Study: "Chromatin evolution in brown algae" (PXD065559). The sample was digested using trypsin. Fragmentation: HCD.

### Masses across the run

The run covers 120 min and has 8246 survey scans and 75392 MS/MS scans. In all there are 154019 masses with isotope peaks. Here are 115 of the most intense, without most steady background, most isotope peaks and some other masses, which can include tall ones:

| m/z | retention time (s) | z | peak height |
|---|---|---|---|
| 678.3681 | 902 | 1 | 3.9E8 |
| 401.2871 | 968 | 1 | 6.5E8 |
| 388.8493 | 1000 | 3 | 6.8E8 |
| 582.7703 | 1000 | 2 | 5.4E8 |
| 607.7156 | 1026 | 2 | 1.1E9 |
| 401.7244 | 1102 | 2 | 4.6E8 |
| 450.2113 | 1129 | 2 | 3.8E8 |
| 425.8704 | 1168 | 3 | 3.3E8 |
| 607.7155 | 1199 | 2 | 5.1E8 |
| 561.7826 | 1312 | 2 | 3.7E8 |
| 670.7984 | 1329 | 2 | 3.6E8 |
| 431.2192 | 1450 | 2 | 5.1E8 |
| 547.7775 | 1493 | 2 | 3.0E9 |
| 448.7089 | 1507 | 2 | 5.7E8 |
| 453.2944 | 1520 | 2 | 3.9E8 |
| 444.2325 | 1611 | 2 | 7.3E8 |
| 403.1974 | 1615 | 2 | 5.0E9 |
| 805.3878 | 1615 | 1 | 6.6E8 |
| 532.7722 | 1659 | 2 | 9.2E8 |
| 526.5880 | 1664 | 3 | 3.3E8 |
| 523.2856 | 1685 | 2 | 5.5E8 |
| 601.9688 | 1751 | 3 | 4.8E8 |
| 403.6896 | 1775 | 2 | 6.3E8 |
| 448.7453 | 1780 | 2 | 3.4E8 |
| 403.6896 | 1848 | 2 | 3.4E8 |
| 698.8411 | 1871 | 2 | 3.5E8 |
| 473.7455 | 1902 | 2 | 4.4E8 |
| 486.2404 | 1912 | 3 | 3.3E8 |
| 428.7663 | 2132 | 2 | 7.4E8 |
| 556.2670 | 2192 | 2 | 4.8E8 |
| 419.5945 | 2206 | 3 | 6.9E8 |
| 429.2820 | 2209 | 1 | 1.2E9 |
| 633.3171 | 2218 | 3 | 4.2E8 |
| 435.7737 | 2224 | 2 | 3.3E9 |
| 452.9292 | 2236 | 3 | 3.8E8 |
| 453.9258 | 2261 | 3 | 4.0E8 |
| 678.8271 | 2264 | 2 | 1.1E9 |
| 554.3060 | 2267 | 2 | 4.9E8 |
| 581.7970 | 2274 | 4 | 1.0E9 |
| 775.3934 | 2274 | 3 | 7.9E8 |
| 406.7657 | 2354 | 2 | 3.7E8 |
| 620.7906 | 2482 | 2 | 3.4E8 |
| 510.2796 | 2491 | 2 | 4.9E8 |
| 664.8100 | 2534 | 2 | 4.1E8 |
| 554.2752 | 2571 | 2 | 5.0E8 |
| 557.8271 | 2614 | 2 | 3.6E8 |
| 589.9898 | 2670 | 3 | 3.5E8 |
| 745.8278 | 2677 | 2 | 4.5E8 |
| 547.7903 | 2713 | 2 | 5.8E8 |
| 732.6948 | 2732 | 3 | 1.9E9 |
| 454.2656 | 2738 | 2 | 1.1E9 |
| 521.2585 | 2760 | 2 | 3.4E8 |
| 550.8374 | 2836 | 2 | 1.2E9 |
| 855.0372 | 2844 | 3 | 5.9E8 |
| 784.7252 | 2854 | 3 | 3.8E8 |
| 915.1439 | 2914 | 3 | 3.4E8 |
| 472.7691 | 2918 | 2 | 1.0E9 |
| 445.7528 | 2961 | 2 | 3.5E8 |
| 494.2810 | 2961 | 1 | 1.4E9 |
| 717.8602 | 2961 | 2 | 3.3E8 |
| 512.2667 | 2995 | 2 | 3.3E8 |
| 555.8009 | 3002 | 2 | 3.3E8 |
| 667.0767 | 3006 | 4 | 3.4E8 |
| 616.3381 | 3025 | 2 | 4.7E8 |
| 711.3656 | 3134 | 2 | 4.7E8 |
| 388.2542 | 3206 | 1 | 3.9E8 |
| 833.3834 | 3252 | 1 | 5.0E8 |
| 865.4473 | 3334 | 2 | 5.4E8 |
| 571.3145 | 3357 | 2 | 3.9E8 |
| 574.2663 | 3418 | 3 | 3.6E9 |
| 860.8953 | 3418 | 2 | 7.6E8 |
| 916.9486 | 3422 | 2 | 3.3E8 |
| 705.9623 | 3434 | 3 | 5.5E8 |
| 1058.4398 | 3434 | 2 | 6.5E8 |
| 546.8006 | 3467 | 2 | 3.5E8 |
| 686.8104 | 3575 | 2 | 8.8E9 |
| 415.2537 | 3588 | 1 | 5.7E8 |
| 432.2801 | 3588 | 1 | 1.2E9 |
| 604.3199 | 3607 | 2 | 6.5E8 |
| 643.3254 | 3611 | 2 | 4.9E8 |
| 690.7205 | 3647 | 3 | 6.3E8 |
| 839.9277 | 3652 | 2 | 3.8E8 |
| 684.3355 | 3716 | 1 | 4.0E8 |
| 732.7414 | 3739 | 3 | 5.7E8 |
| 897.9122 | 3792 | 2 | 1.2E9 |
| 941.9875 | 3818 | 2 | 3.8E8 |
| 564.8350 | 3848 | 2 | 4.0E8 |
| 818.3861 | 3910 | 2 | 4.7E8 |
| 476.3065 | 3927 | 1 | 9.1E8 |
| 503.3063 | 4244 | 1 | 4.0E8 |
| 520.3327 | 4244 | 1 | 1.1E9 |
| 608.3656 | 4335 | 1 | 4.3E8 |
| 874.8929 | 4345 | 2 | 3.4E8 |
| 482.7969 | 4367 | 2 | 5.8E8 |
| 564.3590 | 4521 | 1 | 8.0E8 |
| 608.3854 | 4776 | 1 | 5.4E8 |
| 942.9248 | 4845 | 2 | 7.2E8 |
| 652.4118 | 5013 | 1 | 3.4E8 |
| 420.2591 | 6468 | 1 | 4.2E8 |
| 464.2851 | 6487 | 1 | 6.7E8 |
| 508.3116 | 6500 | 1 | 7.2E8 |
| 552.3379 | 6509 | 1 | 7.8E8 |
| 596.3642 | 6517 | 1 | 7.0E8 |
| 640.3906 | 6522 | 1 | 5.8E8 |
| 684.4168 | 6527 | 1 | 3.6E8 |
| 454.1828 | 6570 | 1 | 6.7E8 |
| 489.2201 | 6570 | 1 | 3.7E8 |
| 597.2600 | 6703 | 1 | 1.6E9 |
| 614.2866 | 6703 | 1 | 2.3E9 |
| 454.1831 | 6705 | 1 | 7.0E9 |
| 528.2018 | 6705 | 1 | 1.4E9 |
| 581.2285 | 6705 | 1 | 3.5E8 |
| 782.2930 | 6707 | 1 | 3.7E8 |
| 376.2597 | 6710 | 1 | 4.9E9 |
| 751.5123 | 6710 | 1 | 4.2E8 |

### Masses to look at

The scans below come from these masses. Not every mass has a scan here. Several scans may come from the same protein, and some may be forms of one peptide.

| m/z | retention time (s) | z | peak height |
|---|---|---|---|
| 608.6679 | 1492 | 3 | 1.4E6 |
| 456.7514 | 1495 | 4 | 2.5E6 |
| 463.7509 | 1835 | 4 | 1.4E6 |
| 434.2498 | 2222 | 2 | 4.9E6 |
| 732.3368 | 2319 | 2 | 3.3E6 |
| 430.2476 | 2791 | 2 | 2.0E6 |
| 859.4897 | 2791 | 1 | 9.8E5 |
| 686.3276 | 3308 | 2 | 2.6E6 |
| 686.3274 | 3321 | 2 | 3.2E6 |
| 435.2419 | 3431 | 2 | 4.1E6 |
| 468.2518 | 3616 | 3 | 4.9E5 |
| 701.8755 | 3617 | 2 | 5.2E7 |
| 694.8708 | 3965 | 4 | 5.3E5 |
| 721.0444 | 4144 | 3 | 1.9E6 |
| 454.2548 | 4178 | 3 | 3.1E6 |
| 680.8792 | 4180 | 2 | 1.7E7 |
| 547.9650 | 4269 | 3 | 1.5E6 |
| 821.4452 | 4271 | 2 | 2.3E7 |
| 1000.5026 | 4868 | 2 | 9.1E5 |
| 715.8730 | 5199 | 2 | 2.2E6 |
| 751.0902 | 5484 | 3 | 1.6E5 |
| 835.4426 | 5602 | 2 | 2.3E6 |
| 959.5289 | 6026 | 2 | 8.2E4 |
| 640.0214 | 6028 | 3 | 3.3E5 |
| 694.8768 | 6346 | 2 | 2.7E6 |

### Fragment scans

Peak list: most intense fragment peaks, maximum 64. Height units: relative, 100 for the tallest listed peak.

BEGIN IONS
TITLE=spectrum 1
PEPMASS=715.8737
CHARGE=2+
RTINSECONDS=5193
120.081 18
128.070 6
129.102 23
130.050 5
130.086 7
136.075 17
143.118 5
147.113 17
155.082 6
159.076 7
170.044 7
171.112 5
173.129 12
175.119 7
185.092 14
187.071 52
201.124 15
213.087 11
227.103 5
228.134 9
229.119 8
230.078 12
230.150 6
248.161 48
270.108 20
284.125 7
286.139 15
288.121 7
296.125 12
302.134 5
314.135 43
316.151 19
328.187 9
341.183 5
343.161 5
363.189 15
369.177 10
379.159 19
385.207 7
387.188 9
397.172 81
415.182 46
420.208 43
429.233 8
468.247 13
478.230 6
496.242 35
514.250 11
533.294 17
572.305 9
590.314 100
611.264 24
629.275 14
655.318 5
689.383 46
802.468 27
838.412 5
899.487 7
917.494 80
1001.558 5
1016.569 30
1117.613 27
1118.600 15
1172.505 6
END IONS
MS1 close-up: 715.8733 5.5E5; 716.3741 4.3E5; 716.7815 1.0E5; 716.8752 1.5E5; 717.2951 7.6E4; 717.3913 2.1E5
Proposed sequence: [Formyl]-VGETVDLVGLGDTK
Match probability: 0.90
From: Elongation factor Tu (tufA, A0A6B7IKU5, Scytosiphon promiscuus)
Labelled peaks: y1 at 147.113; y2 at 248.161; y3 at 363.189; y4 at 420.208; y5 at 533.294; y6 at 590.314; y7 at 689.383; y8 at 802.468; y9 at 917.494; y10 at 1016.569; y11 at 1117.613; b1 at 128.070; b2 at 185.092; b3 at 314.135; b4 at 415.182; b5 at 514.250; b6 at 629.275; y1-H2O at 129.102; y1-NH3 at 130.086; y2-H2O at 230.150; y6-H2O at 572.305; y9-H2O at 899.487; b3-H2O at 296.125; b4-H2O at 397.172; b5-H2O at 496.242; b6-H2O at 611.264; a3 at 286.139; a4 at 387.188; internal GL-CO at 143.118; internal GE-CO at 159.076; internal GL at 171.112; internal TV-CO at 173.129; internal GE at 187.071; internal TV at 201.124; internal GLG at 228.134; internal DL at 229.119; internal GET-H2O at 270.108; internal GET at 288.121; internal TVD at 316.151; internal VDL at 328.187; internal GLGD at 343.161; internal DLVG at 385.207; internal TVDL at 429.233

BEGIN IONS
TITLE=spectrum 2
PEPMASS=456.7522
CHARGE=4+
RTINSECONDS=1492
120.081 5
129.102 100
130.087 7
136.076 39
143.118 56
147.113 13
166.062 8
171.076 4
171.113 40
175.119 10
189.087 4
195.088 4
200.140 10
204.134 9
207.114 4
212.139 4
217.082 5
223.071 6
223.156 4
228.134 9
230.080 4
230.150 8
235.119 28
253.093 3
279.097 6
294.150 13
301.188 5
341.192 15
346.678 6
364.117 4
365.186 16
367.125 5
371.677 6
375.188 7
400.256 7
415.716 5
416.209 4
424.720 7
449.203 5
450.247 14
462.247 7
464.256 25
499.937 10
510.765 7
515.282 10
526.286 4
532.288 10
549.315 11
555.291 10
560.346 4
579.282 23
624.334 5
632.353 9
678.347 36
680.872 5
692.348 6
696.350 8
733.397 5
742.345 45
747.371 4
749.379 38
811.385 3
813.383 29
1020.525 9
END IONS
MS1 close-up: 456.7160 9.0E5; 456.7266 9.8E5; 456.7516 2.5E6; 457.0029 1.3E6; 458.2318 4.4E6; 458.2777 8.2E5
Proposed sequence: TKPHINIGTIGHVDHGK
Match probability: 0.99
From: Elongation factor Tu (tufA, A0A6B7IKU5, Scytosiphon promiscuus)
Labelled peaks: y1 at 147.113; y2 at 204.134; y3 at 341.192; y5 at 555.291; y6 at 692.348; y6++ at 346.678; y7 at 749.379; y7++ at 375.188; y10 at 1020.525; y10++ at 510.765; y12++ at 624.334; y13++ at 680.872; y14+++ at 499.937; y15+++ at 532.288; b2 at 230.150; y1-H2O at 129.102; y1-NH3 at 130.087; b2-H2O at 212.139; b14-H2O++ at 733.397; internal PHIN at 462.247; internal PHINIG at 632.353

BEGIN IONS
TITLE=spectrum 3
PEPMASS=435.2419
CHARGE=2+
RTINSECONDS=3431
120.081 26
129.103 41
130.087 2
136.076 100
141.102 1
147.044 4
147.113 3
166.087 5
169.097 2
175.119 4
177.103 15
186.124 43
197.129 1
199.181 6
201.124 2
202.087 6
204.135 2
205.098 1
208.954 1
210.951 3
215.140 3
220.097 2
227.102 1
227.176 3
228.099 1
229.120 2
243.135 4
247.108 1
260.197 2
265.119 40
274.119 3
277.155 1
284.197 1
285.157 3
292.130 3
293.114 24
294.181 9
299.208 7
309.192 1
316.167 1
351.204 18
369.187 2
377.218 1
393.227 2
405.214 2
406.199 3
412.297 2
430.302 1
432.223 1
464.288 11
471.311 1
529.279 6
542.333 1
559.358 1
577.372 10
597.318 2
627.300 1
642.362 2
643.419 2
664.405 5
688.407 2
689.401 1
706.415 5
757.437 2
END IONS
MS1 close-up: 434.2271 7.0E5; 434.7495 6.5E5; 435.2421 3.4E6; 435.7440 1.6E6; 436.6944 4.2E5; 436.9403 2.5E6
Proposed sequence: YELLGKF
Match probability: 0.95
From: 30S ribosomal protein 3, chloroplastic (ycf65, A0A6B7IL43, Scytosiphon promiscuus)
Labelled peaks: y1 at 166.087; y2 at 294.181; y3 at 351.204; y4 at 464.288; y5 at 577.372; y6 at 706.415; b2 at 293.114; b3 at 406.199; y2-NH3 at 277.155; y6-H2O at 688.407; a2 at 265.119; internal GK at 186.124; internal LL-CO at 199.181; internal EL-CO at 215.140; internal LL at 227.176; internal EL at 243.135; internal LLG at 284.197; internal LGK at 299.208; imm. F at 120.081; imm. Y at 136.076

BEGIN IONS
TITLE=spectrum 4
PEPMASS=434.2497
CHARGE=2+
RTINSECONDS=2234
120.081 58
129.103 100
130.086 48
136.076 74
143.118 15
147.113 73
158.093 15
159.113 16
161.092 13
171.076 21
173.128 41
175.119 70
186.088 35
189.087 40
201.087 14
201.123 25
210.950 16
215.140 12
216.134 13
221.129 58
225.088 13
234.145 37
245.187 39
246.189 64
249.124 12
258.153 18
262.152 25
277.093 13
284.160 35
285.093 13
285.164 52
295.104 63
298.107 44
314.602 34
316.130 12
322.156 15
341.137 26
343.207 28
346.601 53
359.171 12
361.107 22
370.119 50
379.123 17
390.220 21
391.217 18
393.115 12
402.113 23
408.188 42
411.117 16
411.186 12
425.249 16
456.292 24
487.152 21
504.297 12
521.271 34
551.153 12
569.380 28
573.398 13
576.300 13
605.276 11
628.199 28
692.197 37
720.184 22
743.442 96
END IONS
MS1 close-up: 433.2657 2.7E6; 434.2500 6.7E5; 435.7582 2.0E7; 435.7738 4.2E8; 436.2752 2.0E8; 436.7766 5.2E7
Proposed sequence: [Formyl]-EHILLSK
Match probability: 0.55
From: Elongation factor Tu (tufA, A0A6B7IKU5, Scytosiphon promiscuus), if the peptide is right
Labelled peaks: y1 at 147.113; y2 at 234.145; y5 at 573.398; b2 at 295.104; b3 at 408.188; b4 at 521.271; y1-H2O at 129.103; y1-NH3 at 130.086; y2-H2O at 216.134; b2-H2O at 277.093; p-H2O++ at 425.249

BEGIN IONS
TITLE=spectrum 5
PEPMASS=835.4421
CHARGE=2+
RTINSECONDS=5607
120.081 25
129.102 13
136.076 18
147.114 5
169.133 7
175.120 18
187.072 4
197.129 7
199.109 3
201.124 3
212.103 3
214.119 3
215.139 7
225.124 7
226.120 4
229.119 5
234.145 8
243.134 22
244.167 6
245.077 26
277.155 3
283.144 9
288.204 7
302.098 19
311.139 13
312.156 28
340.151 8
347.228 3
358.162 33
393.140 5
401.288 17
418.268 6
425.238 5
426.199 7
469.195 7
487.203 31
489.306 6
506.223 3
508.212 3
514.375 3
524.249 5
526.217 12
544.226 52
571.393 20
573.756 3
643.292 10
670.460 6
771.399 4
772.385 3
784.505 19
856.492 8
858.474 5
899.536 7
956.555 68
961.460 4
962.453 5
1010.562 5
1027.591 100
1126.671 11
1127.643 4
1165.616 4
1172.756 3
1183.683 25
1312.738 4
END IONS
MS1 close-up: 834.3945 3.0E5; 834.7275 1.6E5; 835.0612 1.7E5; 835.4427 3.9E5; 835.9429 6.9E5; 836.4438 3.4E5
Proposed sequence: [Formyl]-TLDEGVAGDNVGILLR
Match probability: 0.80
Also possible: T[Formyl]LDEGVAGDNVGILLR [0.05]
Too few site-determining ions to place the modification firmly.
From: Elongation factor Tu (tufA, A0A6B7IKU5, Scytosiphon promiscuus)
Labelled peaks, taking the likeliest candidate: y1 at 175.120; y2 at 288.204; y3 at 401.288; y4 at 514.375; y5 at 571.393; y6 at 670.460; y7 at 784.505; y8 at 899.536; y9 at 956.555; y10 at 1027.591; y11 at 1126.671; y12 at 1183.683; y13 at 1312.738; b2 at 243.134; b3 at 358.162; b4 at 487.203; b5 at 544.226; b6 at 643.292; y10-NH3 at 1010.562; b2-H2O at 225.124; b3-H2O at 340.151; b4-H2O at 469.195; b5-H2O at 526.217; a2 at 215.139; internal EG at 187.072; internal LD-CO at 201.124; internal NV at 214.119; internal LD at 229.119; internal DE at 245.077; internal DEG at 302.098

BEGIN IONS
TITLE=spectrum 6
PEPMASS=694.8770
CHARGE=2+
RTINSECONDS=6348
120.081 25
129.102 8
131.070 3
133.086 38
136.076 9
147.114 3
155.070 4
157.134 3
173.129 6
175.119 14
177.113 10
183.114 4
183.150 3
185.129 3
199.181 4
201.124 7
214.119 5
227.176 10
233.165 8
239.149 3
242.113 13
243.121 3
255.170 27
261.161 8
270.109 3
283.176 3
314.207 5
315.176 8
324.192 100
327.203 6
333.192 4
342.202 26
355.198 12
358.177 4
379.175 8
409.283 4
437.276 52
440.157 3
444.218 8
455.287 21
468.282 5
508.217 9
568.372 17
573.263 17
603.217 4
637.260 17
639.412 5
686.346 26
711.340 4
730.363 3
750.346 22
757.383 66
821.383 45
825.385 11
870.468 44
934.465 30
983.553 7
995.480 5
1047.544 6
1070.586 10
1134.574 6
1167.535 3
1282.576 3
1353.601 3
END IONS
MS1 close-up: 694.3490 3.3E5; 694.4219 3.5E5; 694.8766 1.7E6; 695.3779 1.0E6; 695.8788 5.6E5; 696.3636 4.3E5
Proposed sequence: [Formyl]-LISLIAIEEGM[Oxidation]R
Match probability: 0.90
From: Elongation factor Tu (tufA, A0A6B7IKU5, Scytosiphon promiscuus)
Labelled peaks: y1 at 175.119; y3 at 379.175; y4 at 508.217; y5 at 637.260; y6 at 750.346; y7 at 821.383; y8 at 934.465; y9 at 1047.544; y10 at 1134.574; b2 at 255.170; b3 at 342.202; b4 at 455.287; b5 at 568.372; b6 at 639.412; y3-CH4SO at 315.176; y4-CH4SO at 444.218; y5-CH4SO at 573.263; y6-CH4SO at 686.346; y7-CH4SO at 757.383; y8-CH4SO at 870.468; y9-CH4SO at 983.553; y10-CH4SO at 1070.586; b3-H2O at 324.192; b4-H2O at 437.276; a2 at 227.176; a3 at 314.207; internal IA-CO at 157.134; internal IS-CO at 173.129; internal IS-H2O at 183.114; internal IA at 185.129; internal IS at 201.124

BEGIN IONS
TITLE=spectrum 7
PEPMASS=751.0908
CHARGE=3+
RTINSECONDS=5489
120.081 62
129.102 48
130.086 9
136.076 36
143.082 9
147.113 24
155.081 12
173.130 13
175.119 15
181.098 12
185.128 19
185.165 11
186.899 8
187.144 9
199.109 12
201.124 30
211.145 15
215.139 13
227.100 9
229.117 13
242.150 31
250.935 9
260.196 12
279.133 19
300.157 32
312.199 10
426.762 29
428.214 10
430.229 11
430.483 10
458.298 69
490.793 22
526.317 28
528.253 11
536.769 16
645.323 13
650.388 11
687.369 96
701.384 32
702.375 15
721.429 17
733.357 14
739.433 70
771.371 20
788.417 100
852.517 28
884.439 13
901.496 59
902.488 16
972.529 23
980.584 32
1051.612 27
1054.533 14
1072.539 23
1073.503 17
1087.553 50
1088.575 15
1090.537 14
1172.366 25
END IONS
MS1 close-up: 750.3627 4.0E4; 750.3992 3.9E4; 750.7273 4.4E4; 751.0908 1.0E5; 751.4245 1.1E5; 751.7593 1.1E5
Proposed sequence: IPIVTGSALQALDAISNEPTLK
Match probability: 0.99
From: Elongation factor Tu (tufA, A0A6B7IKU5, Scytosiphon promiscuus)
Labelled peaks: y1 at 147.113; y2 at 260.196; y4 at 458.298; y6 at 701.384; y7 at 788.417; y8 at 901.496; y9 at 972.529; y10 at 1087.553; b2 at 211.145; b8 at 739.433; b9 at 852.517; b10 at 980.584; b11 at 1051.612; y1-H2O at 129.102; y1-NH3 at 130.086; b7-H2O at 650.388; b8-H2O at 721.429; internal VT-CO at 173.130; internal PT-H2O at 181.098; internal AL at 185.128; internal TL-CO at 187.144; internal PT at 199.109; internal VT at 201.124; internal TL at 215.139; internal LD at 229.117; internal LQ at 242.150; internal ALD at 300.157; internal QALD at 428.214

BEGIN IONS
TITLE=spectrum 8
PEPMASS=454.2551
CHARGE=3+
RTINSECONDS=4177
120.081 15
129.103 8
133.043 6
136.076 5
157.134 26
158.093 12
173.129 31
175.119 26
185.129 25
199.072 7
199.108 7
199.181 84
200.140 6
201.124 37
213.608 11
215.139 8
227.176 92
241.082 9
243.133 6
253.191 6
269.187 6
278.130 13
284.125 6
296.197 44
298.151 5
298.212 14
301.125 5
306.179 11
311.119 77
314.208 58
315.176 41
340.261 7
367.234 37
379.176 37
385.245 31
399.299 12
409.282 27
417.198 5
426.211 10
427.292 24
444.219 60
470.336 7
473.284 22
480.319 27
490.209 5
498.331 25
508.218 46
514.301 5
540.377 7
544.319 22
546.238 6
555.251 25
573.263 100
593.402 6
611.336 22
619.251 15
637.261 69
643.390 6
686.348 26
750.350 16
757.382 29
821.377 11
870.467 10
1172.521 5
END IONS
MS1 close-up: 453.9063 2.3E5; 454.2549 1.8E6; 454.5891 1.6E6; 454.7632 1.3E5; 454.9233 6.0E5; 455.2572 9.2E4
Compared with scan 6, this peptide measures about 28.00 Da lighter. Recurring here: scan 6's y1, y3, y4, y5, y6 and y7. Moved by the same mass: that scan's b2 to 227.176, b3 to 314.208, b4 to 427.292, b5 to 540.377.
Proposed sequence: LISLIAIEEGM[Oxidation]R
Match probability: 0.99
From: Elongation factor Tu (tufA, A0A6B7IKU5, Scytosiphon promiscuus)
Labelled peaks: y1 at 175.119; y3 at 379.176; y4 at 508.218; y5 at 637.261; y6 at 750.350; y7 at 821.377; b2 at 227.176; b3 at 314.208; b4 at 427.292; b5 at 540.377; y1-NH3 at 158.093; y3-CH4SO at 315.176; y4-CH4SO at 444.219; y4-H2O at 490.209; y5-CH4SO at 573.263; y5-H2O at 619.251; y6-CH4SO at 686.348; y7-CH4SO at 757.382; y8-CH4SO at 870.467; b3-H2O at 296.197; b4-H2O at 409.282; b6-H2O at 593.402; a2 at 199.181; a4 at 399.299; internal LIA at 298.212; internal SLIA at 385.245

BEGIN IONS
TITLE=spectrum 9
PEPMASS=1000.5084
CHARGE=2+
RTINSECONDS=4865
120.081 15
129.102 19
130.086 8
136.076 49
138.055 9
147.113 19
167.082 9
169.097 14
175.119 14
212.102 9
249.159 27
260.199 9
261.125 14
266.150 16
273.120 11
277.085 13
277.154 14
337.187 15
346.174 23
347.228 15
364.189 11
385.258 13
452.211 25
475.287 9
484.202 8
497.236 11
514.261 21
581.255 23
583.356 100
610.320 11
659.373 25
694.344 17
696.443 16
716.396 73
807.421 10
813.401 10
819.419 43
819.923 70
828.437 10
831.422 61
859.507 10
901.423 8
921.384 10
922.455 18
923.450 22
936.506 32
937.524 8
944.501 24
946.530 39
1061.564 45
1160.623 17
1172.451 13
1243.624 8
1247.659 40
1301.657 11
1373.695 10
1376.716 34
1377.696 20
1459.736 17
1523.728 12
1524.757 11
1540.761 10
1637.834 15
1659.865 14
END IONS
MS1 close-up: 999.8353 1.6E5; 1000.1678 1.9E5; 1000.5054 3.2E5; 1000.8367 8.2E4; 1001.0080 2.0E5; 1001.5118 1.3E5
Proposed sequence: IYSLM[Oxidation]ESVDSYIPTPIR
Match probability: 0.99
From: Elongation factor Tu (tufA, A0A6B7IKU5, Scytosiphon promiscuus)
Labelled peaks: y1 at 175.119; y3 at 385.258; y5 at 583.356; y6 at 696.443; y7 at 859.507; y8 at 946.530; y9 at 1061.564; y10 at 1160.623; y11 at 1247.659; y12 at 1376.716; y13 at 1523.728; b2 at 277.154; b3 at 364.189; y13-CH4SO at 1459.736; y15-CH4SO at 1659.865; b3-H2O at 346.174; a2 at 249.159; imm. Y at 136.076

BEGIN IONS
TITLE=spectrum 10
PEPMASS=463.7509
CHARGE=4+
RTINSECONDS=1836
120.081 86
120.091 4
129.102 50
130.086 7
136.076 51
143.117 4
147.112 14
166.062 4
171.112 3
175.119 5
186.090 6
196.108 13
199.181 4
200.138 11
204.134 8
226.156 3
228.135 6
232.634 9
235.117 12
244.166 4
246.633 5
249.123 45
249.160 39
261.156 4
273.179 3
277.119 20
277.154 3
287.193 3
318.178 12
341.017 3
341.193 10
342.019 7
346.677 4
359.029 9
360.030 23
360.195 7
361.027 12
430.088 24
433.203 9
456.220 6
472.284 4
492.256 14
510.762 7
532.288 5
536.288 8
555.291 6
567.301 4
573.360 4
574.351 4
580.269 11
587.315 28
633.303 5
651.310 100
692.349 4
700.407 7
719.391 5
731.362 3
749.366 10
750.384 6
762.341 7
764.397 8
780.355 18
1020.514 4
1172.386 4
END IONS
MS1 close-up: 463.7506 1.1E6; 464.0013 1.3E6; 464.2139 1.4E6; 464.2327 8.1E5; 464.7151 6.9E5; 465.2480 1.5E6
Proposed sequence: [Formyl]-TKPHINIGTIGHVDHGK
Match probability: 0.30
Also possible: T[Formyl]KPHINIGTIGHVDHGK [0.05]
Too few site-determining ions to place the modification firmly.
From: Elongation factor Tu (tufA, A0A6B7IKU5, Scytosiphon promiscuus), if the peptide is right
Labelled peaks, taking the likeliest candidate: y1 at 147.112; y2 at 204.134; y3 at 341.193; y4 at 456.220; y5 at 555.291; y6 at 692.349; y6++ at 346.677; y7 at 749.366; y10 at 1020.514; y10++ at 510.762; y11++ at 567.301; y15+++ at 532.288; b4 at 492.256; b4++ at 246.633; b6 at 719.391; b6++ at 360.195; y1-H2O at 129.102; y1-NH3 at 130.086; y7-H2O at 731.362

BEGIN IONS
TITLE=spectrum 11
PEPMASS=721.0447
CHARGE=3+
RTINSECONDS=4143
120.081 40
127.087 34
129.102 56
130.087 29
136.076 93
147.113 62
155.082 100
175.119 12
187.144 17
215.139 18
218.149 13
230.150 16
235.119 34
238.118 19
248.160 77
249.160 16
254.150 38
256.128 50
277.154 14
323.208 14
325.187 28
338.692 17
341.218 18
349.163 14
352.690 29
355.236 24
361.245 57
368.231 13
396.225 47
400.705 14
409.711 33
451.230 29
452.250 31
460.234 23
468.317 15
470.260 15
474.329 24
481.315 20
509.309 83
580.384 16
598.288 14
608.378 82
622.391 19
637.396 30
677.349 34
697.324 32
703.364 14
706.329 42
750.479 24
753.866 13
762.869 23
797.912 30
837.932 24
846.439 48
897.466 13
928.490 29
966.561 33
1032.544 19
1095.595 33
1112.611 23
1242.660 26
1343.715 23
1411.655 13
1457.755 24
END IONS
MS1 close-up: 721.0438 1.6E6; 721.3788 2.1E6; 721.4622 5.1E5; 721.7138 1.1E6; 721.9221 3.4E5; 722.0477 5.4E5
Proposed sequence: PGTITPHNTFESELYILTK
Match probability: 0.99
From: Elongation factor Tu (tufA, A0A6B7IKU5, Scytosiphon promiscuus)
Labelled peaks: y1 at 147.113; y2 at 248.160; y3 at 361.245; y4 at 474.329; y5 at 637.396; y6 at 750.479; y8 at 966.561; y9 at 1095.595; y10 at 1242.660; y11 at 1343.715; y12 at 1457.755; y13++ at 797.912; y14++ at 846.439; y18++ at 1032.544; b2 at 155.082; b3 at 256.128; b5 at 470.260; b7++ at 352.690; b8++ at 409.711; b9++ at 460.234; b11++ at 598.288; b13 at 1411.655; b13++ at 706.329; b14++ at 762.869; y1-H2O at 129.102; y1-NH3 at 130.087; y2-H2O at 230.150; y14-NH3++ at 837.932; b3-H2O at 238.118; b5-H2O at 452.250; b8-H2O++ at 400.705; b9-H2O++ at 451.230; b13-H2O++ at 697.324; b14-H2O++ at 753.866; a2 at 127.087; internal TI-CO at 187.144; internal TI at 215.139; internal PH at 235.119; internal LY-CO at 249.160; internal LY at 277.154; internal PHN at 349.163; imm. F at 120.081; imm. Y at 136.076

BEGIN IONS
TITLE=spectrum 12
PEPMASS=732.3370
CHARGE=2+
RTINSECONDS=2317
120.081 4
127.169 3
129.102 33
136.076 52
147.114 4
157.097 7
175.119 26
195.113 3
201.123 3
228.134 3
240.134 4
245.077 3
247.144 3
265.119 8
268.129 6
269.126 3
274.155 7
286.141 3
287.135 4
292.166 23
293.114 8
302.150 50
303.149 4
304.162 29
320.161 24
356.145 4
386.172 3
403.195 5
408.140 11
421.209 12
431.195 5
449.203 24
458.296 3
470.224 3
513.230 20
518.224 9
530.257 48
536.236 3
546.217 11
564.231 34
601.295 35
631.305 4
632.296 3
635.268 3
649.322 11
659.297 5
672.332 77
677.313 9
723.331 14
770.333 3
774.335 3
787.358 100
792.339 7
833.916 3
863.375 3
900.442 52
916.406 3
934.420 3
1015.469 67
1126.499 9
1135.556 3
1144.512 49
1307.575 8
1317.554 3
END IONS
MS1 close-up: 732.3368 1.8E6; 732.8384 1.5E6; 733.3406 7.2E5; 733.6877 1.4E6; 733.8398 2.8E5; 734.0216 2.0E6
Proposed sequence: [Formyl]-KYEDIDAAPEER
Match probability: 0.85
From: Elongation factor Tu (tufA, A0A6B7IKU5, Scytosiphon promiscuus)
Labelled peaks: y1 at 175.119; y2 at 304.162; y4 at 530.257; y5 at 601.295; y6 at 672.332; y7 at 787.358; y8 at 900.442; y9 at 1015.469; y10 at 1144.512; y11 at 1307.575; b1 at 157.097; b2 at 320.161; b3 at 449.203; b4 at 564.231; b5 at 677.313; b6 at 792.339; b7 at 863.375; b8 at 934.420; y2-NH3 at 287.135; y4-NH3 at 513.230; y7-NH3 at 770.333; y10-H2O at 1126.499; b2-H2O at 302.150; b3-H2O at 431.195; b4-H2O at 546.217; b6-H2O at 774.335; b8-H2O at 916.406; a1 at 129.102; a2 at 292.166; a3 at 421.209; a4 at 536.236; a5 at 649.322; p-H2O++ at 723.331; internal AAP at 240.134; internal ED at 245.077; internal YE-CO at 265.119; internal YE at 293.114; internal PEE at 356.145; internal YED at 408.140; imm. Y at 136.076

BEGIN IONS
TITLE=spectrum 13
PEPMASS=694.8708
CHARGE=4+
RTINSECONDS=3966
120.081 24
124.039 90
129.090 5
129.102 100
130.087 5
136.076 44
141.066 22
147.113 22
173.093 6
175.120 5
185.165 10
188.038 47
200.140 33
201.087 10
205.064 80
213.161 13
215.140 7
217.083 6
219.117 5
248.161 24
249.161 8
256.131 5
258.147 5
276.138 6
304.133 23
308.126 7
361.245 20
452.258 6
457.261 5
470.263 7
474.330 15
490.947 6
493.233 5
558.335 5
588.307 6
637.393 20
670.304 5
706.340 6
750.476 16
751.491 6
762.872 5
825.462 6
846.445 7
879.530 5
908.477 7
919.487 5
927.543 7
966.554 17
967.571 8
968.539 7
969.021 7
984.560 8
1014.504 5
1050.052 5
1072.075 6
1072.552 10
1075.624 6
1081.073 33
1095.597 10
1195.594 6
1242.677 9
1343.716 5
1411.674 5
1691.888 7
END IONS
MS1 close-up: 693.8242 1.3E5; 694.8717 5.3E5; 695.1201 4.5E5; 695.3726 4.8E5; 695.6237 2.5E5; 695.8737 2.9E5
Relative to scan 11, the neutral mass is about 615.34 Da heavier. Shared peaks include scan 11's y4, y5, y6, y8, y9, y10, y11 and y14++.
Proposed sequence: GM[Oxidation]VLAKPGTITPHNTFESELYILTK
Match probability: 0.99
From: Elongation factor Tu (tufA, A0A6B7IKU5, Scytosiphon promiscuus)
Labelled peaks: y1 at 147.113; y2 at 248.161; y3 at 361.245; y4 at 474.330; y5 at 637.393; y6 at 750.476; y7 at 879.530; y8 at 966.554; y9 at 1095.597; y10 at 1242.677; y11 at 1343.716; y14++ at 846.445; y19++ at 1081.073; b2 at 205.064; b3 at 304.133; b10 at 984.560; y1-H2O at 129.102; y1-NH3 at 130.087; y19-NH3++ at 1072.552; b2-CH4SO at 141.066; a3 at 276.138; internal VL-CO at 185.165; internal AK at 200.140; internal VL at 213.161; internal TI at 215.140; internal ES at 217.083; internal PGT at 256.131; internal PGTIT at 470.263; internal SELY at 493.233; imm. F at 120.081; imm. Y at 136.076

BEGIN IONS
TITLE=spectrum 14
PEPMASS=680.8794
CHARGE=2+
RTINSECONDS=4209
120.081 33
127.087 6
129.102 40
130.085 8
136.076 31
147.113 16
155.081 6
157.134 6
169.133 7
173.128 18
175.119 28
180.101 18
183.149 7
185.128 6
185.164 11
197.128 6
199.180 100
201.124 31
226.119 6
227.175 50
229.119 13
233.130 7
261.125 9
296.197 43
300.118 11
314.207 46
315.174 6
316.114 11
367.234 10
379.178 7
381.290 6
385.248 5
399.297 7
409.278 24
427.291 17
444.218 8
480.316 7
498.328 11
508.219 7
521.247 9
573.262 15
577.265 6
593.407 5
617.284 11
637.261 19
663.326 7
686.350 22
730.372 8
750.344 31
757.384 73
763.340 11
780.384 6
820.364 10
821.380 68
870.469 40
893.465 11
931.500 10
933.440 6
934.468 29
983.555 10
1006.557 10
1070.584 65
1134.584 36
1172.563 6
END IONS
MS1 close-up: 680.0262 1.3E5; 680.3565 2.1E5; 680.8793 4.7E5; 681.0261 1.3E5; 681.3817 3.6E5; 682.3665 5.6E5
The same neutral mass as scan 8, at another charge. Shared peaks include that scan's b3, b4, y1, y3, y4, y5, y6 and y7.
Proposed sequence: LISLIAIEEGM[Oxidation]R
Match probability: 0.99
From: Elongation factor Tu (tufA, A0A6B7IKU5, Scytosiphon promiscuus)
Labelled peaks: y1 at 175.119; y3 at 379.178; y4 at 508.219; y5 at 637.261; y6 at 750.344; y7 at 821.380; y8 at 934.468; y10 at 1134.584; b2 at 227.175; b3 at 314.207; b4 at 427.291; y4-CH4SO at 444.218; y5-CH4SO at 573.262; y6-CH4SO at 686.350; y7-CH4SO at 757.384; y8-CH4SO at 870.469; y9-CH4SO at 983.555; y10-CH4SO at 1070.584; b3-H2O at 296.197; b4-H2O at 409.278; b6-H2O at 593.407; a2 at 199.180; a4 at 399.297; internal IA-CO at 157.134; internal IS-CO at 173.128; internal IA at 185.128; internal IS at 201.124; internal EEG at 316.114

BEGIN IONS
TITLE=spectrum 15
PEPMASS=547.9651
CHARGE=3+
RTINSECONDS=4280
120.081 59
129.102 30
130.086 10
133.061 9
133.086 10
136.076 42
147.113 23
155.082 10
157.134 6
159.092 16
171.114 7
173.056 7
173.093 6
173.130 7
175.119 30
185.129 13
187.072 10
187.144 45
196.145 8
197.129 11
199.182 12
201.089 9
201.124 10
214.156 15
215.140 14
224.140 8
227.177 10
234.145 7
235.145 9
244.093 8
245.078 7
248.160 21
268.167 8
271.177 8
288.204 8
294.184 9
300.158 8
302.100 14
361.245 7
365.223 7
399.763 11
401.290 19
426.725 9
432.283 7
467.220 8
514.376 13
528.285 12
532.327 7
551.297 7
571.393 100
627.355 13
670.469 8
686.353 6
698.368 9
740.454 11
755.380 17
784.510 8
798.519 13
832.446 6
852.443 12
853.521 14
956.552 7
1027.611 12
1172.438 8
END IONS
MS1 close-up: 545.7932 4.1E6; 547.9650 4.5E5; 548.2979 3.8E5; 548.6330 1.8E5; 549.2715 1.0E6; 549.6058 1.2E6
Proposed sequence: TLDEGVAGDNVGILLR
Match probability: 0.99
From: Elongation factor Tu (tufA, A0A6B7IKU5, Scytosiphon promiscuus)
Labelled peaks: y1 at 175.119; y2 at 288.204; y3 at 401.290; y4 at 514.376; y5 at 571.393; y6 at 670.469; y7 at 784.510; y9 at 956.552; b2 at 215.140; y2-NH3 at 271.177; b2-H2O at 197.129; a2 at 187.144; internal AGD at 244.093; internal DEG at 302.100

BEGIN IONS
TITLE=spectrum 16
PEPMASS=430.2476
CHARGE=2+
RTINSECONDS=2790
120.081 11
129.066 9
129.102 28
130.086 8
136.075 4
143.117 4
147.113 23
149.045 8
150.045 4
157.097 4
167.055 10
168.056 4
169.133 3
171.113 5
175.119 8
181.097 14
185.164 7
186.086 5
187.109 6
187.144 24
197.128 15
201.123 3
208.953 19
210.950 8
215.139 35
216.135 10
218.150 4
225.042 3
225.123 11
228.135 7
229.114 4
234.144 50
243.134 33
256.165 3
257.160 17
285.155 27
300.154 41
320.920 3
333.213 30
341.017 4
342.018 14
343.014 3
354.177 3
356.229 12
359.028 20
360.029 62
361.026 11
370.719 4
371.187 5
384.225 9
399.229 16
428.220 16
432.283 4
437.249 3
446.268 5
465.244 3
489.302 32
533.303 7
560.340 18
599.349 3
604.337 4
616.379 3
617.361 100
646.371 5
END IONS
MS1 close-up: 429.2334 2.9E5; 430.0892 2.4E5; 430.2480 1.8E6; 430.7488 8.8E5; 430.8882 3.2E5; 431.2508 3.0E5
Proposed sequence: [Formyl]-TIGAGVVSK
Match probability: 0.85
From: Elongation factor Tu (tufA, A0A6B7IKU5, Scytosiphon promiscuus)
Labelled peaks: y1 at 147.113; y2 at 234.144; y3 at 333.213; y4 at 432.283; y5 at 489.302; y6 at 560.340; y7 at 617.361; b2 at 243.134; b3 at 300.154; y1-H2O at 129.102; y1-NH3 at 130.086; y2-H2O at 216.135; y7-H2O at 599.349; b2-H2O at 225.123; a2 at 215.139; internal GA at 129.066; internal IG-CO at 143.117; internal GV at 157.097; internal IG at 171.113; internal GAG at 186.086; internal VS at 187.109; internal AGV at 228.135; internal GVV at 256.165; internal GAGV at 285.155

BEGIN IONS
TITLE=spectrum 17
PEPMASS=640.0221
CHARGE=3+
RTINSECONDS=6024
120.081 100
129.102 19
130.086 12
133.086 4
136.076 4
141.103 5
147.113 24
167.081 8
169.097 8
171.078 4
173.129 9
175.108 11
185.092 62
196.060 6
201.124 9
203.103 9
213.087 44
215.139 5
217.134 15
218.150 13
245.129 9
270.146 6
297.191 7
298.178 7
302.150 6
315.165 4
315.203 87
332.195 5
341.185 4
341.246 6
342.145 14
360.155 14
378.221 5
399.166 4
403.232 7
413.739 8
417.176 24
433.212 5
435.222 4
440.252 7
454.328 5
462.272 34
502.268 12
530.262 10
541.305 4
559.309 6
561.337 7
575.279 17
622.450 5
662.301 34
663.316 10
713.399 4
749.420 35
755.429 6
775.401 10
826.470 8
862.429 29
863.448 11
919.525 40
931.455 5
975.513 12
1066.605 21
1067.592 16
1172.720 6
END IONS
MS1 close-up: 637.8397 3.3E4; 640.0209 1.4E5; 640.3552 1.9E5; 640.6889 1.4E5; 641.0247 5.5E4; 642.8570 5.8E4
Proposed sequence: TTLTAAITAVLSLSGDANAK
Match probability: 0.99
From: Elongation factor Tu (tufA, A0A6B7IKU5, Scytosiphon promiscuus)
Labelled peaks: y1 at 147.113; y2 at 218.150; y3 at 332.195; y4 at 403.232; y6 at 575.279; y8 at 775.401; y9 at 862.429; y10 at 975.513; b2 at 203.103; b6 at 559.309; y1-H2O at 129.102; y1-NH3 at 130.086; y2-NH3 at 201.124; y3-NH3 at 315.165; b2-H2O at 185.092; b3-H2O at 298.178; b6-H2O at 541.305; b8-H2O at 755.429; b9-H2O at 826.470; a2 at 175.108

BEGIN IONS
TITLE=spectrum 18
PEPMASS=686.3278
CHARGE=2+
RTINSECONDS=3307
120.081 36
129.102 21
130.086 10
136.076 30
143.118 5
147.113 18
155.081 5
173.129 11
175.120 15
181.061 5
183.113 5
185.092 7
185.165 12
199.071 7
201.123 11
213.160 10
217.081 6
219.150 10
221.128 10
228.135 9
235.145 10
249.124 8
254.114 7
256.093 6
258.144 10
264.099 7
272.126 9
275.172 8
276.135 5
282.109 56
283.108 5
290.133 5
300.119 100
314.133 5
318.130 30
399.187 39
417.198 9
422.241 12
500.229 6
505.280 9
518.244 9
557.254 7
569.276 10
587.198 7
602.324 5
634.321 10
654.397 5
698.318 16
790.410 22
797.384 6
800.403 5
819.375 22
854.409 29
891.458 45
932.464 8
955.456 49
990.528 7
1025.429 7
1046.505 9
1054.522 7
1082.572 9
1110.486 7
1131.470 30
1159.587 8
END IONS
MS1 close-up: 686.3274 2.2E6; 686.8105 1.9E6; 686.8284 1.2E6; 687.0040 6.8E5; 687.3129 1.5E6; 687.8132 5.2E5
Proposed sequence: [Formyl]-STTVTGVEM[Oxidation]FQK
Match probability: 0.85
From: Elongation factor Tu (tufA, A0A6B7IKU5, Scytosiphon promiscuus)
Labelled peaks: y1 at 147.113; y2 at 275.172; y3 at 422.241; y4 at 569.276; y5 at 698.318; y6 at 797.384; y7 at 854.409; y8 at 955.456; y9 at 1054.522; b2 at 217.081; b3 at 318.130; b4 at 417.198; b5 at 518.244; y1-H2O at 129.102; y1-NH3 at 130.086; y2-NH3 at 258.144; y4-CH4SO at 505.280; y5-CH4SO at 634.321; y7-CH4SO at 790.410; y8-CH4SO at 891.458; y9-CH4SO at 990.528; b2-H2O at 199.071; b3-H2O at 300.119; b4-H2O at 399.187; b6-H2O at 557.254; a3 at 290.133; internal TV-CO at 173.129; internal TV-H2O at 183.113; internal TV at 201.123; internal FQ at 276.135; imm. F at 120.081

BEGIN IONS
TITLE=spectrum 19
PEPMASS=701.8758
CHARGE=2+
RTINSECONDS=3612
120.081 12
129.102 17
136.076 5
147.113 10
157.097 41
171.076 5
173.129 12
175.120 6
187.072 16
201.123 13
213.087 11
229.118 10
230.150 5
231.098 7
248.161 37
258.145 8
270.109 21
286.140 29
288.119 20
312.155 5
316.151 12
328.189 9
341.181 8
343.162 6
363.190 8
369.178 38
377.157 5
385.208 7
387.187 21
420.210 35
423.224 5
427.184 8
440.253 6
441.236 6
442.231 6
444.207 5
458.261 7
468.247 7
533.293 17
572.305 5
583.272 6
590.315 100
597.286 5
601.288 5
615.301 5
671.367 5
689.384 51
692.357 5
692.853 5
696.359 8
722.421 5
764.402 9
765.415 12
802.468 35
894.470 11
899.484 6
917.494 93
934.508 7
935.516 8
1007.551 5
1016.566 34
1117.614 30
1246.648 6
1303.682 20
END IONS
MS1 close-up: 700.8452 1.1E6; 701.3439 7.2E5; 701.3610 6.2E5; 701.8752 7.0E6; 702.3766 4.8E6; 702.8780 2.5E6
Relative to scan 1, this peptide measures about 28.00 Da lighter. Shared peaks include scan 1's y4, y5, y6, y7, y8, y9, y10 and y11. Shifted by that mass: that scan's b2 to 157.097, b3 to 286.140, b4 to 387.187, b6 to 601.288.
Proposed sequence: VGETVDLVGLGDTK
Match probability: 0.99
From: Elongation factor Tu (tufA, A0A6B7IKU5, Scytosiphon promiscuus)
Labelled peaks: y1 at 147.113; y2 at 248.161; y3 at 363.190; y4 at 420.210; y5 at 533.293; y6 at 590.315; y7 at 689.384; y8 at 802.468; y9 at 917.494; y10 at 1016.566; y11 at 1117.614; y12 at 1246.648; y13 at 1303.682; b2 at 157.097; b3 at 286.140; b4 at 387.187; b6 at 601.288; y2-H2O at 230.150; y6-H2O at 572.305; y7-H2O at 671.367; y9-H2O at 899.484; b4-H2O at 369.178; b5-H2O at 468.247; b6-H2O at 583.272; b7-H2O at 696.359; a2 at 129.102; a3 at 258.145; internal TV-CO at 173.129; internal GE at 187.072; internal TV at 201.123; internal ET-H2O at 213.087; internal DL at 229.118; internal ET at 231.098; internal GET-H2O at 270.109; internal GET at 288.119; internal TVD at 316.151; internal VDL at 328.189; internal GLGD at 343.162; internal DLVG at 385.208

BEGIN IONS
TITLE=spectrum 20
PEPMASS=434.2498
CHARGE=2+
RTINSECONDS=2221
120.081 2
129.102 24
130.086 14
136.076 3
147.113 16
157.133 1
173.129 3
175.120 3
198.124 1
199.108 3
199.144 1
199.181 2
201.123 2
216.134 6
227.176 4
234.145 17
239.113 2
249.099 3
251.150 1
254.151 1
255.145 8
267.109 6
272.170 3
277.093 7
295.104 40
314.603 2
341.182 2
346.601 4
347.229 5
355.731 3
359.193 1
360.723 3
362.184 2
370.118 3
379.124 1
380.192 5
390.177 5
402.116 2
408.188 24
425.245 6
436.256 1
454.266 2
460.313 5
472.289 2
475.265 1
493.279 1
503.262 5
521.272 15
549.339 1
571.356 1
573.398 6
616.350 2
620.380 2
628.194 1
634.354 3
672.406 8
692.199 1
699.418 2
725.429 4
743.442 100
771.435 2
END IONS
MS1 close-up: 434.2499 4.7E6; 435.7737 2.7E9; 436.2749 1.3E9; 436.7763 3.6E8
Proposed sequence: [Formyl]-EHILLSK
Match probability: 0.85
From: Elongation factor Tu (tufA, A0A6B7IKU5, Scytosiphon promiscuus)
Labelled peaks: y1 at 147.113; y2 at 234.145; y3 at 347.229; y4 at 460.313; y5 at 573.398; y6++ at 355.731; b2 at 295.104; b3 at 408.188; b4 at 521.272; b5 at 634.354; y1-H2O at 129.102; y1-NH3 at 130.086; y2-H2O at 216.134; b2-H2O at 277.093; b3-H2O at 390.177; b4-H2O at 503.262; b5-H2O at 616.350; a2 at 267.109; a3 at 380.192; a4 at 493.279; p-H2O++ at 425.245; internal LS-CO at 173.129; internal IL-CO at 199.181; internal LS at 201.123; internal IL at 227.176; internal HI at 251.150

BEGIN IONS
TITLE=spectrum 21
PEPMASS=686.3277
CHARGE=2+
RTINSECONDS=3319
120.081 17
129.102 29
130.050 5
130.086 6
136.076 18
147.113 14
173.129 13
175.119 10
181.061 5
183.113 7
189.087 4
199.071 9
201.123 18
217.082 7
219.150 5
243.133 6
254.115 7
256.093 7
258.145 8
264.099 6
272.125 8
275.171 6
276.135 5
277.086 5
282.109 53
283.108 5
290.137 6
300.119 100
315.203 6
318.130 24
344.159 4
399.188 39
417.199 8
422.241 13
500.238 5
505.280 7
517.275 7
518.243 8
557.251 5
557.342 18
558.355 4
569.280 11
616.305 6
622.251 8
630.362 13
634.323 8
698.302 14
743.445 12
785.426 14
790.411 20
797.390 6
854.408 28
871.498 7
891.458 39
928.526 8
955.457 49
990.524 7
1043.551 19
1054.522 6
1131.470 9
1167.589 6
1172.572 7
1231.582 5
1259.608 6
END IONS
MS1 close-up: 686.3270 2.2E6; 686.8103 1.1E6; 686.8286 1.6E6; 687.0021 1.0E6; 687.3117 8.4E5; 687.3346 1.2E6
Same precursor as scan 18 and at about the same time. Shared peaks include that scan's y1, y2, y3, y4, y6, y7, y8 and y9.
Proposed sequence: [Formyl]-STTVTGVEM[Oxidation]FQK
Match probability: 0.85
From: Elongation factor Tu (tufA, A0A6B7IKU5, Scytosiphon promiscuus)
Labelled peaks: y1 at 147.113; y2 at 275.171; y3 at 422.241; y4 at 569.280; y6 at 797.390; y7 at 854.408; y8 at 955.457; y9 at 1054.522; b2 at 217.082; b3 at 318.130; b4 at 417.199; b5 at 518.243; y1-H2O at 129.102; y1-NH3 at 130.086; y2-NH3 at 258.145; y4-CH4SO at 505.280; y5-CH4SO at 634.323; y7-CH4SO at 790.411; y8-CH4SO at 891.458; y9-CH4SO at 990.524; b2-H2O at 199.071; b3-H2O at 300.119; b4-H2O at 399.188; b5-H2O at 500.238; a2 at 189.087; a3 at 290.137; internal TV-CO at 173.129; internal TV-H2O at 183.113; internal TV at 201.123; internal FQ at 276.135; internal EM[Oxidation] at 277.086; imm. F at 120.081

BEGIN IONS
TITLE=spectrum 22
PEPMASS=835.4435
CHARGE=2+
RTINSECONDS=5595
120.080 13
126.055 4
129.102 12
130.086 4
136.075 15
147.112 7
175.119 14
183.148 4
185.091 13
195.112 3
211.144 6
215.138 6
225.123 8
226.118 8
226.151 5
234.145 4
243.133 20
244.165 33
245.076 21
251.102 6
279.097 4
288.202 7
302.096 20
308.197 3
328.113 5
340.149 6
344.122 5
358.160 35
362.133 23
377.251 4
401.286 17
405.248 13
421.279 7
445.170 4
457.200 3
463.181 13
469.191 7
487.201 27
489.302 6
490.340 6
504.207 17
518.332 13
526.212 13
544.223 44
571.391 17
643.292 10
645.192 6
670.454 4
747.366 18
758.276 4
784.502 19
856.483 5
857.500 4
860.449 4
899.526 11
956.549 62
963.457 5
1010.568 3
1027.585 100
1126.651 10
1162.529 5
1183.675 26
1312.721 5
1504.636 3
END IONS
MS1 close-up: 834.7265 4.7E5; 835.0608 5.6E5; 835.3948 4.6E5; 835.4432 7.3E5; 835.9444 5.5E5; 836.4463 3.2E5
Compared with scan 15, this peptide measures about 28.00 Da heavier. Shared peaks include that scan's y1, y2, y3, y5, y6, y7 and y9. Moved by the same mass: scan 15's b2 to 243.133.
Proposed sequence: [Formyl]-TLDEGVAGDNVGILLR
Match probability: 0.80
Also possible: T[Formyl]LDEGVAGDNVGILLR [0.10]
Too few site-determining ions to place the modification firmly.
From: Elongation factor Tu (tufA, A0A6B7IKU5, Scytosiphon promiscuus)
Labelled peaks, taking the likeliest candidate: y1 at 175.119; y2 at 288.202; y3 at 401.286; y5 at 571.391; y6 at 670.454; y7 at 784.502; y8 at 899.526; y9 at 956.549; y10 at 1027.585; y11 at 1126.651; y12 at 1183.675; y13 at 1312.721; b2 at 243.133; b3 at 358.160; b4 at 487.201; b5 at 544.223; b6 at 643.292; y10-NH3 at 1010.568; b2-H2O at 225.123; b3-H2O at 340.149; b4-H2O at 469.191; b5-H2O at 526.212; a2 at 215.138; internal DE at 245.076; internal DEG at 302.096

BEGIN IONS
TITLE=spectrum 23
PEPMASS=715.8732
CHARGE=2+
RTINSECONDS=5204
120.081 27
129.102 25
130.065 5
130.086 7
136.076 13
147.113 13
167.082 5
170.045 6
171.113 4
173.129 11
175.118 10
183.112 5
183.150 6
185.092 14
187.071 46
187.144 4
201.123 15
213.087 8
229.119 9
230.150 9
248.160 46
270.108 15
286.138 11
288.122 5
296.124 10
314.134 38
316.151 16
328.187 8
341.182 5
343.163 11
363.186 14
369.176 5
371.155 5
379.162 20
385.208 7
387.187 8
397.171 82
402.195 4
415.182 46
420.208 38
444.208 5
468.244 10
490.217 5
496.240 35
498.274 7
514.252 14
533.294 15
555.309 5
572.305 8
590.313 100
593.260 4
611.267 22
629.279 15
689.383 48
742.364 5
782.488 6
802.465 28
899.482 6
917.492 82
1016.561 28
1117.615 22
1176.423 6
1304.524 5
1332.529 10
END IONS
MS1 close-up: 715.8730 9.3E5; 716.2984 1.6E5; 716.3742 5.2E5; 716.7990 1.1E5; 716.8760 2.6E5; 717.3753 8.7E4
The same precursor as scan 1 and at about the same time. Recurring here: scan 1's y4, y5, y6, y7, y8, y9, y10 and y11.
Proposed sequence: [Formyl]-VGETVDLVGLGDTK
Match probability: 0.90
From: Elongation factor Tu (tufA, A0A6B7IKU5, Scytosiphon promiscuus)
Labelled peaks: y1 at 147.113; y2 at 248.160; y3 at 363.186; y4 at 420.208; y5 at 533.294; y6 at 590.313; y7 at 689.383; y8 at 802.465; y9 at 917.492; y10 at 1016.561; y11 at 1117.615; b2 at 185.092; b3 at 314.134; b4 at 415.182; b5 at 514.252; b6 at 629.279; b7 at 742.364; y1-H2O at 129.102; y1-NH3 at 130.086; y2-H2O at 230.150; y4-H2O at 402.195; y6-H2O at 572.305; y9-H2O at 899.482; b2-H2O at 167.082; b3-H2O at 296.124; b4-H2O at 397.171; b5-H2O at 496.240; b6-H2O at 611.267; a3 at 286.138; a4 at 387.187; internal GL at 171.113; internal TV-CO at 173.129; internal TV-H2O at 183.112; internal GE at 187.071; internal TV at 201.123; internal DL at 229.119; internal TVD at 316.151; internal VDL at 328.187; internal GLGD at 343.163; internal DLVG at 385.208

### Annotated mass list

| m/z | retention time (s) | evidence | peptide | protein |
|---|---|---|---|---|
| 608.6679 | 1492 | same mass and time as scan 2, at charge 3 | TKPHINIGTIGHVDHGK | tufA |
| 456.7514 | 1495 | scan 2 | TKPHINIGTIGHVDHGK | tufA |
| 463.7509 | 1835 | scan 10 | [Formyl]-TKPHINIGTIGHVDHGK (only a guess) | tufA, if the peptide is right |
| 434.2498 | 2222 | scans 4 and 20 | [Formyl]-EHILLSK | tufA |
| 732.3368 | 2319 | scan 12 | [Formyl]-KYEDIDAAPEER | tufA |
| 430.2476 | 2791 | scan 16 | [Formyl]-TIGAGVVSK | tufA |
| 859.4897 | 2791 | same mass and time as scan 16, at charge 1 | [Formyl]-TIGAGVVSK | tufA |
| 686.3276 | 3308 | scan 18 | [Formyl]-STTVTGVEM[Oxidation]FQK | tufA |
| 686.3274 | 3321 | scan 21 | [Formyl]-STTVTGVEM[Oxidation]FQK | tufA |
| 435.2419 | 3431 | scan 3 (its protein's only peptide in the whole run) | YELLGKF | ycf65 (rests on one peptide) |
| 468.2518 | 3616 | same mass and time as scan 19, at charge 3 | VGETVDLVGLGDTK | tufA |
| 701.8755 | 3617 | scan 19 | VGETVDLVGLGDTK | tufA |
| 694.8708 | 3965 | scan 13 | GM[Oxidation]VLAKPGTITPHNTFESELYILTK | tufA |
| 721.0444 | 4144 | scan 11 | PGTITPHNTFESELYILTK | tufA |
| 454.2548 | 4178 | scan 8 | LISLIAIEEGM[Oxidation]R | tufA |
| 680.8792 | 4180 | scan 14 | LISLIAIEEGM[Oxidation]R | tufA |
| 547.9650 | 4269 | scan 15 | TLDEGVAGDNVGILLR | tufA |
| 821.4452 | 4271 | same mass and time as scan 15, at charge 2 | TLDEGVAGDNVGILLR | tufA |
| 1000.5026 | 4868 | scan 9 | IYSLM[Oxidation]ESVDSYIPTPIR | tufA |
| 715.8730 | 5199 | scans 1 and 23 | [Formyl]-VGETVDLVGLGDTK | tufA |
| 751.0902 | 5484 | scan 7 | IPIVTGSALQALDAISNEPTLK | tufA |
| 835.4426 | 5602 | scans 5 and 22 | [Formyl]-TLDEGVAGDNVGILLR (site uncertain) | tufA |
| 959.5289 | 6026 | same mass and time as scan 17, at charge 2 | TTLTAAITAVLSLSGDANAK | tufA |
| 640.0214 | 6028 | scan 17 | TTLTAAITAVLSLSGDANAK | tufA |
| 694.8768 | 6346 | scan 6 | [Formyl]-LISLIAIEEGM[Oxidation]R | tufA |

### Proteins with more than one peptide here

- Scans 1, 2, 5, 6, 7, 8, 9, 11, 12, 13, 14, 15, 16, 17, 18, 19, 20, 21, 22 and 23: 13 peptides of Elongation factor Tu (tufA, A0A6B7IKU5, Scytosiphon promiscuus). These scans cover residues 9-57, 118-124, 168-189, 199-215, 249-290, 300-324, 378-389 and 398-406 of its 409 residues. Scans 4 and 10 may belong here too.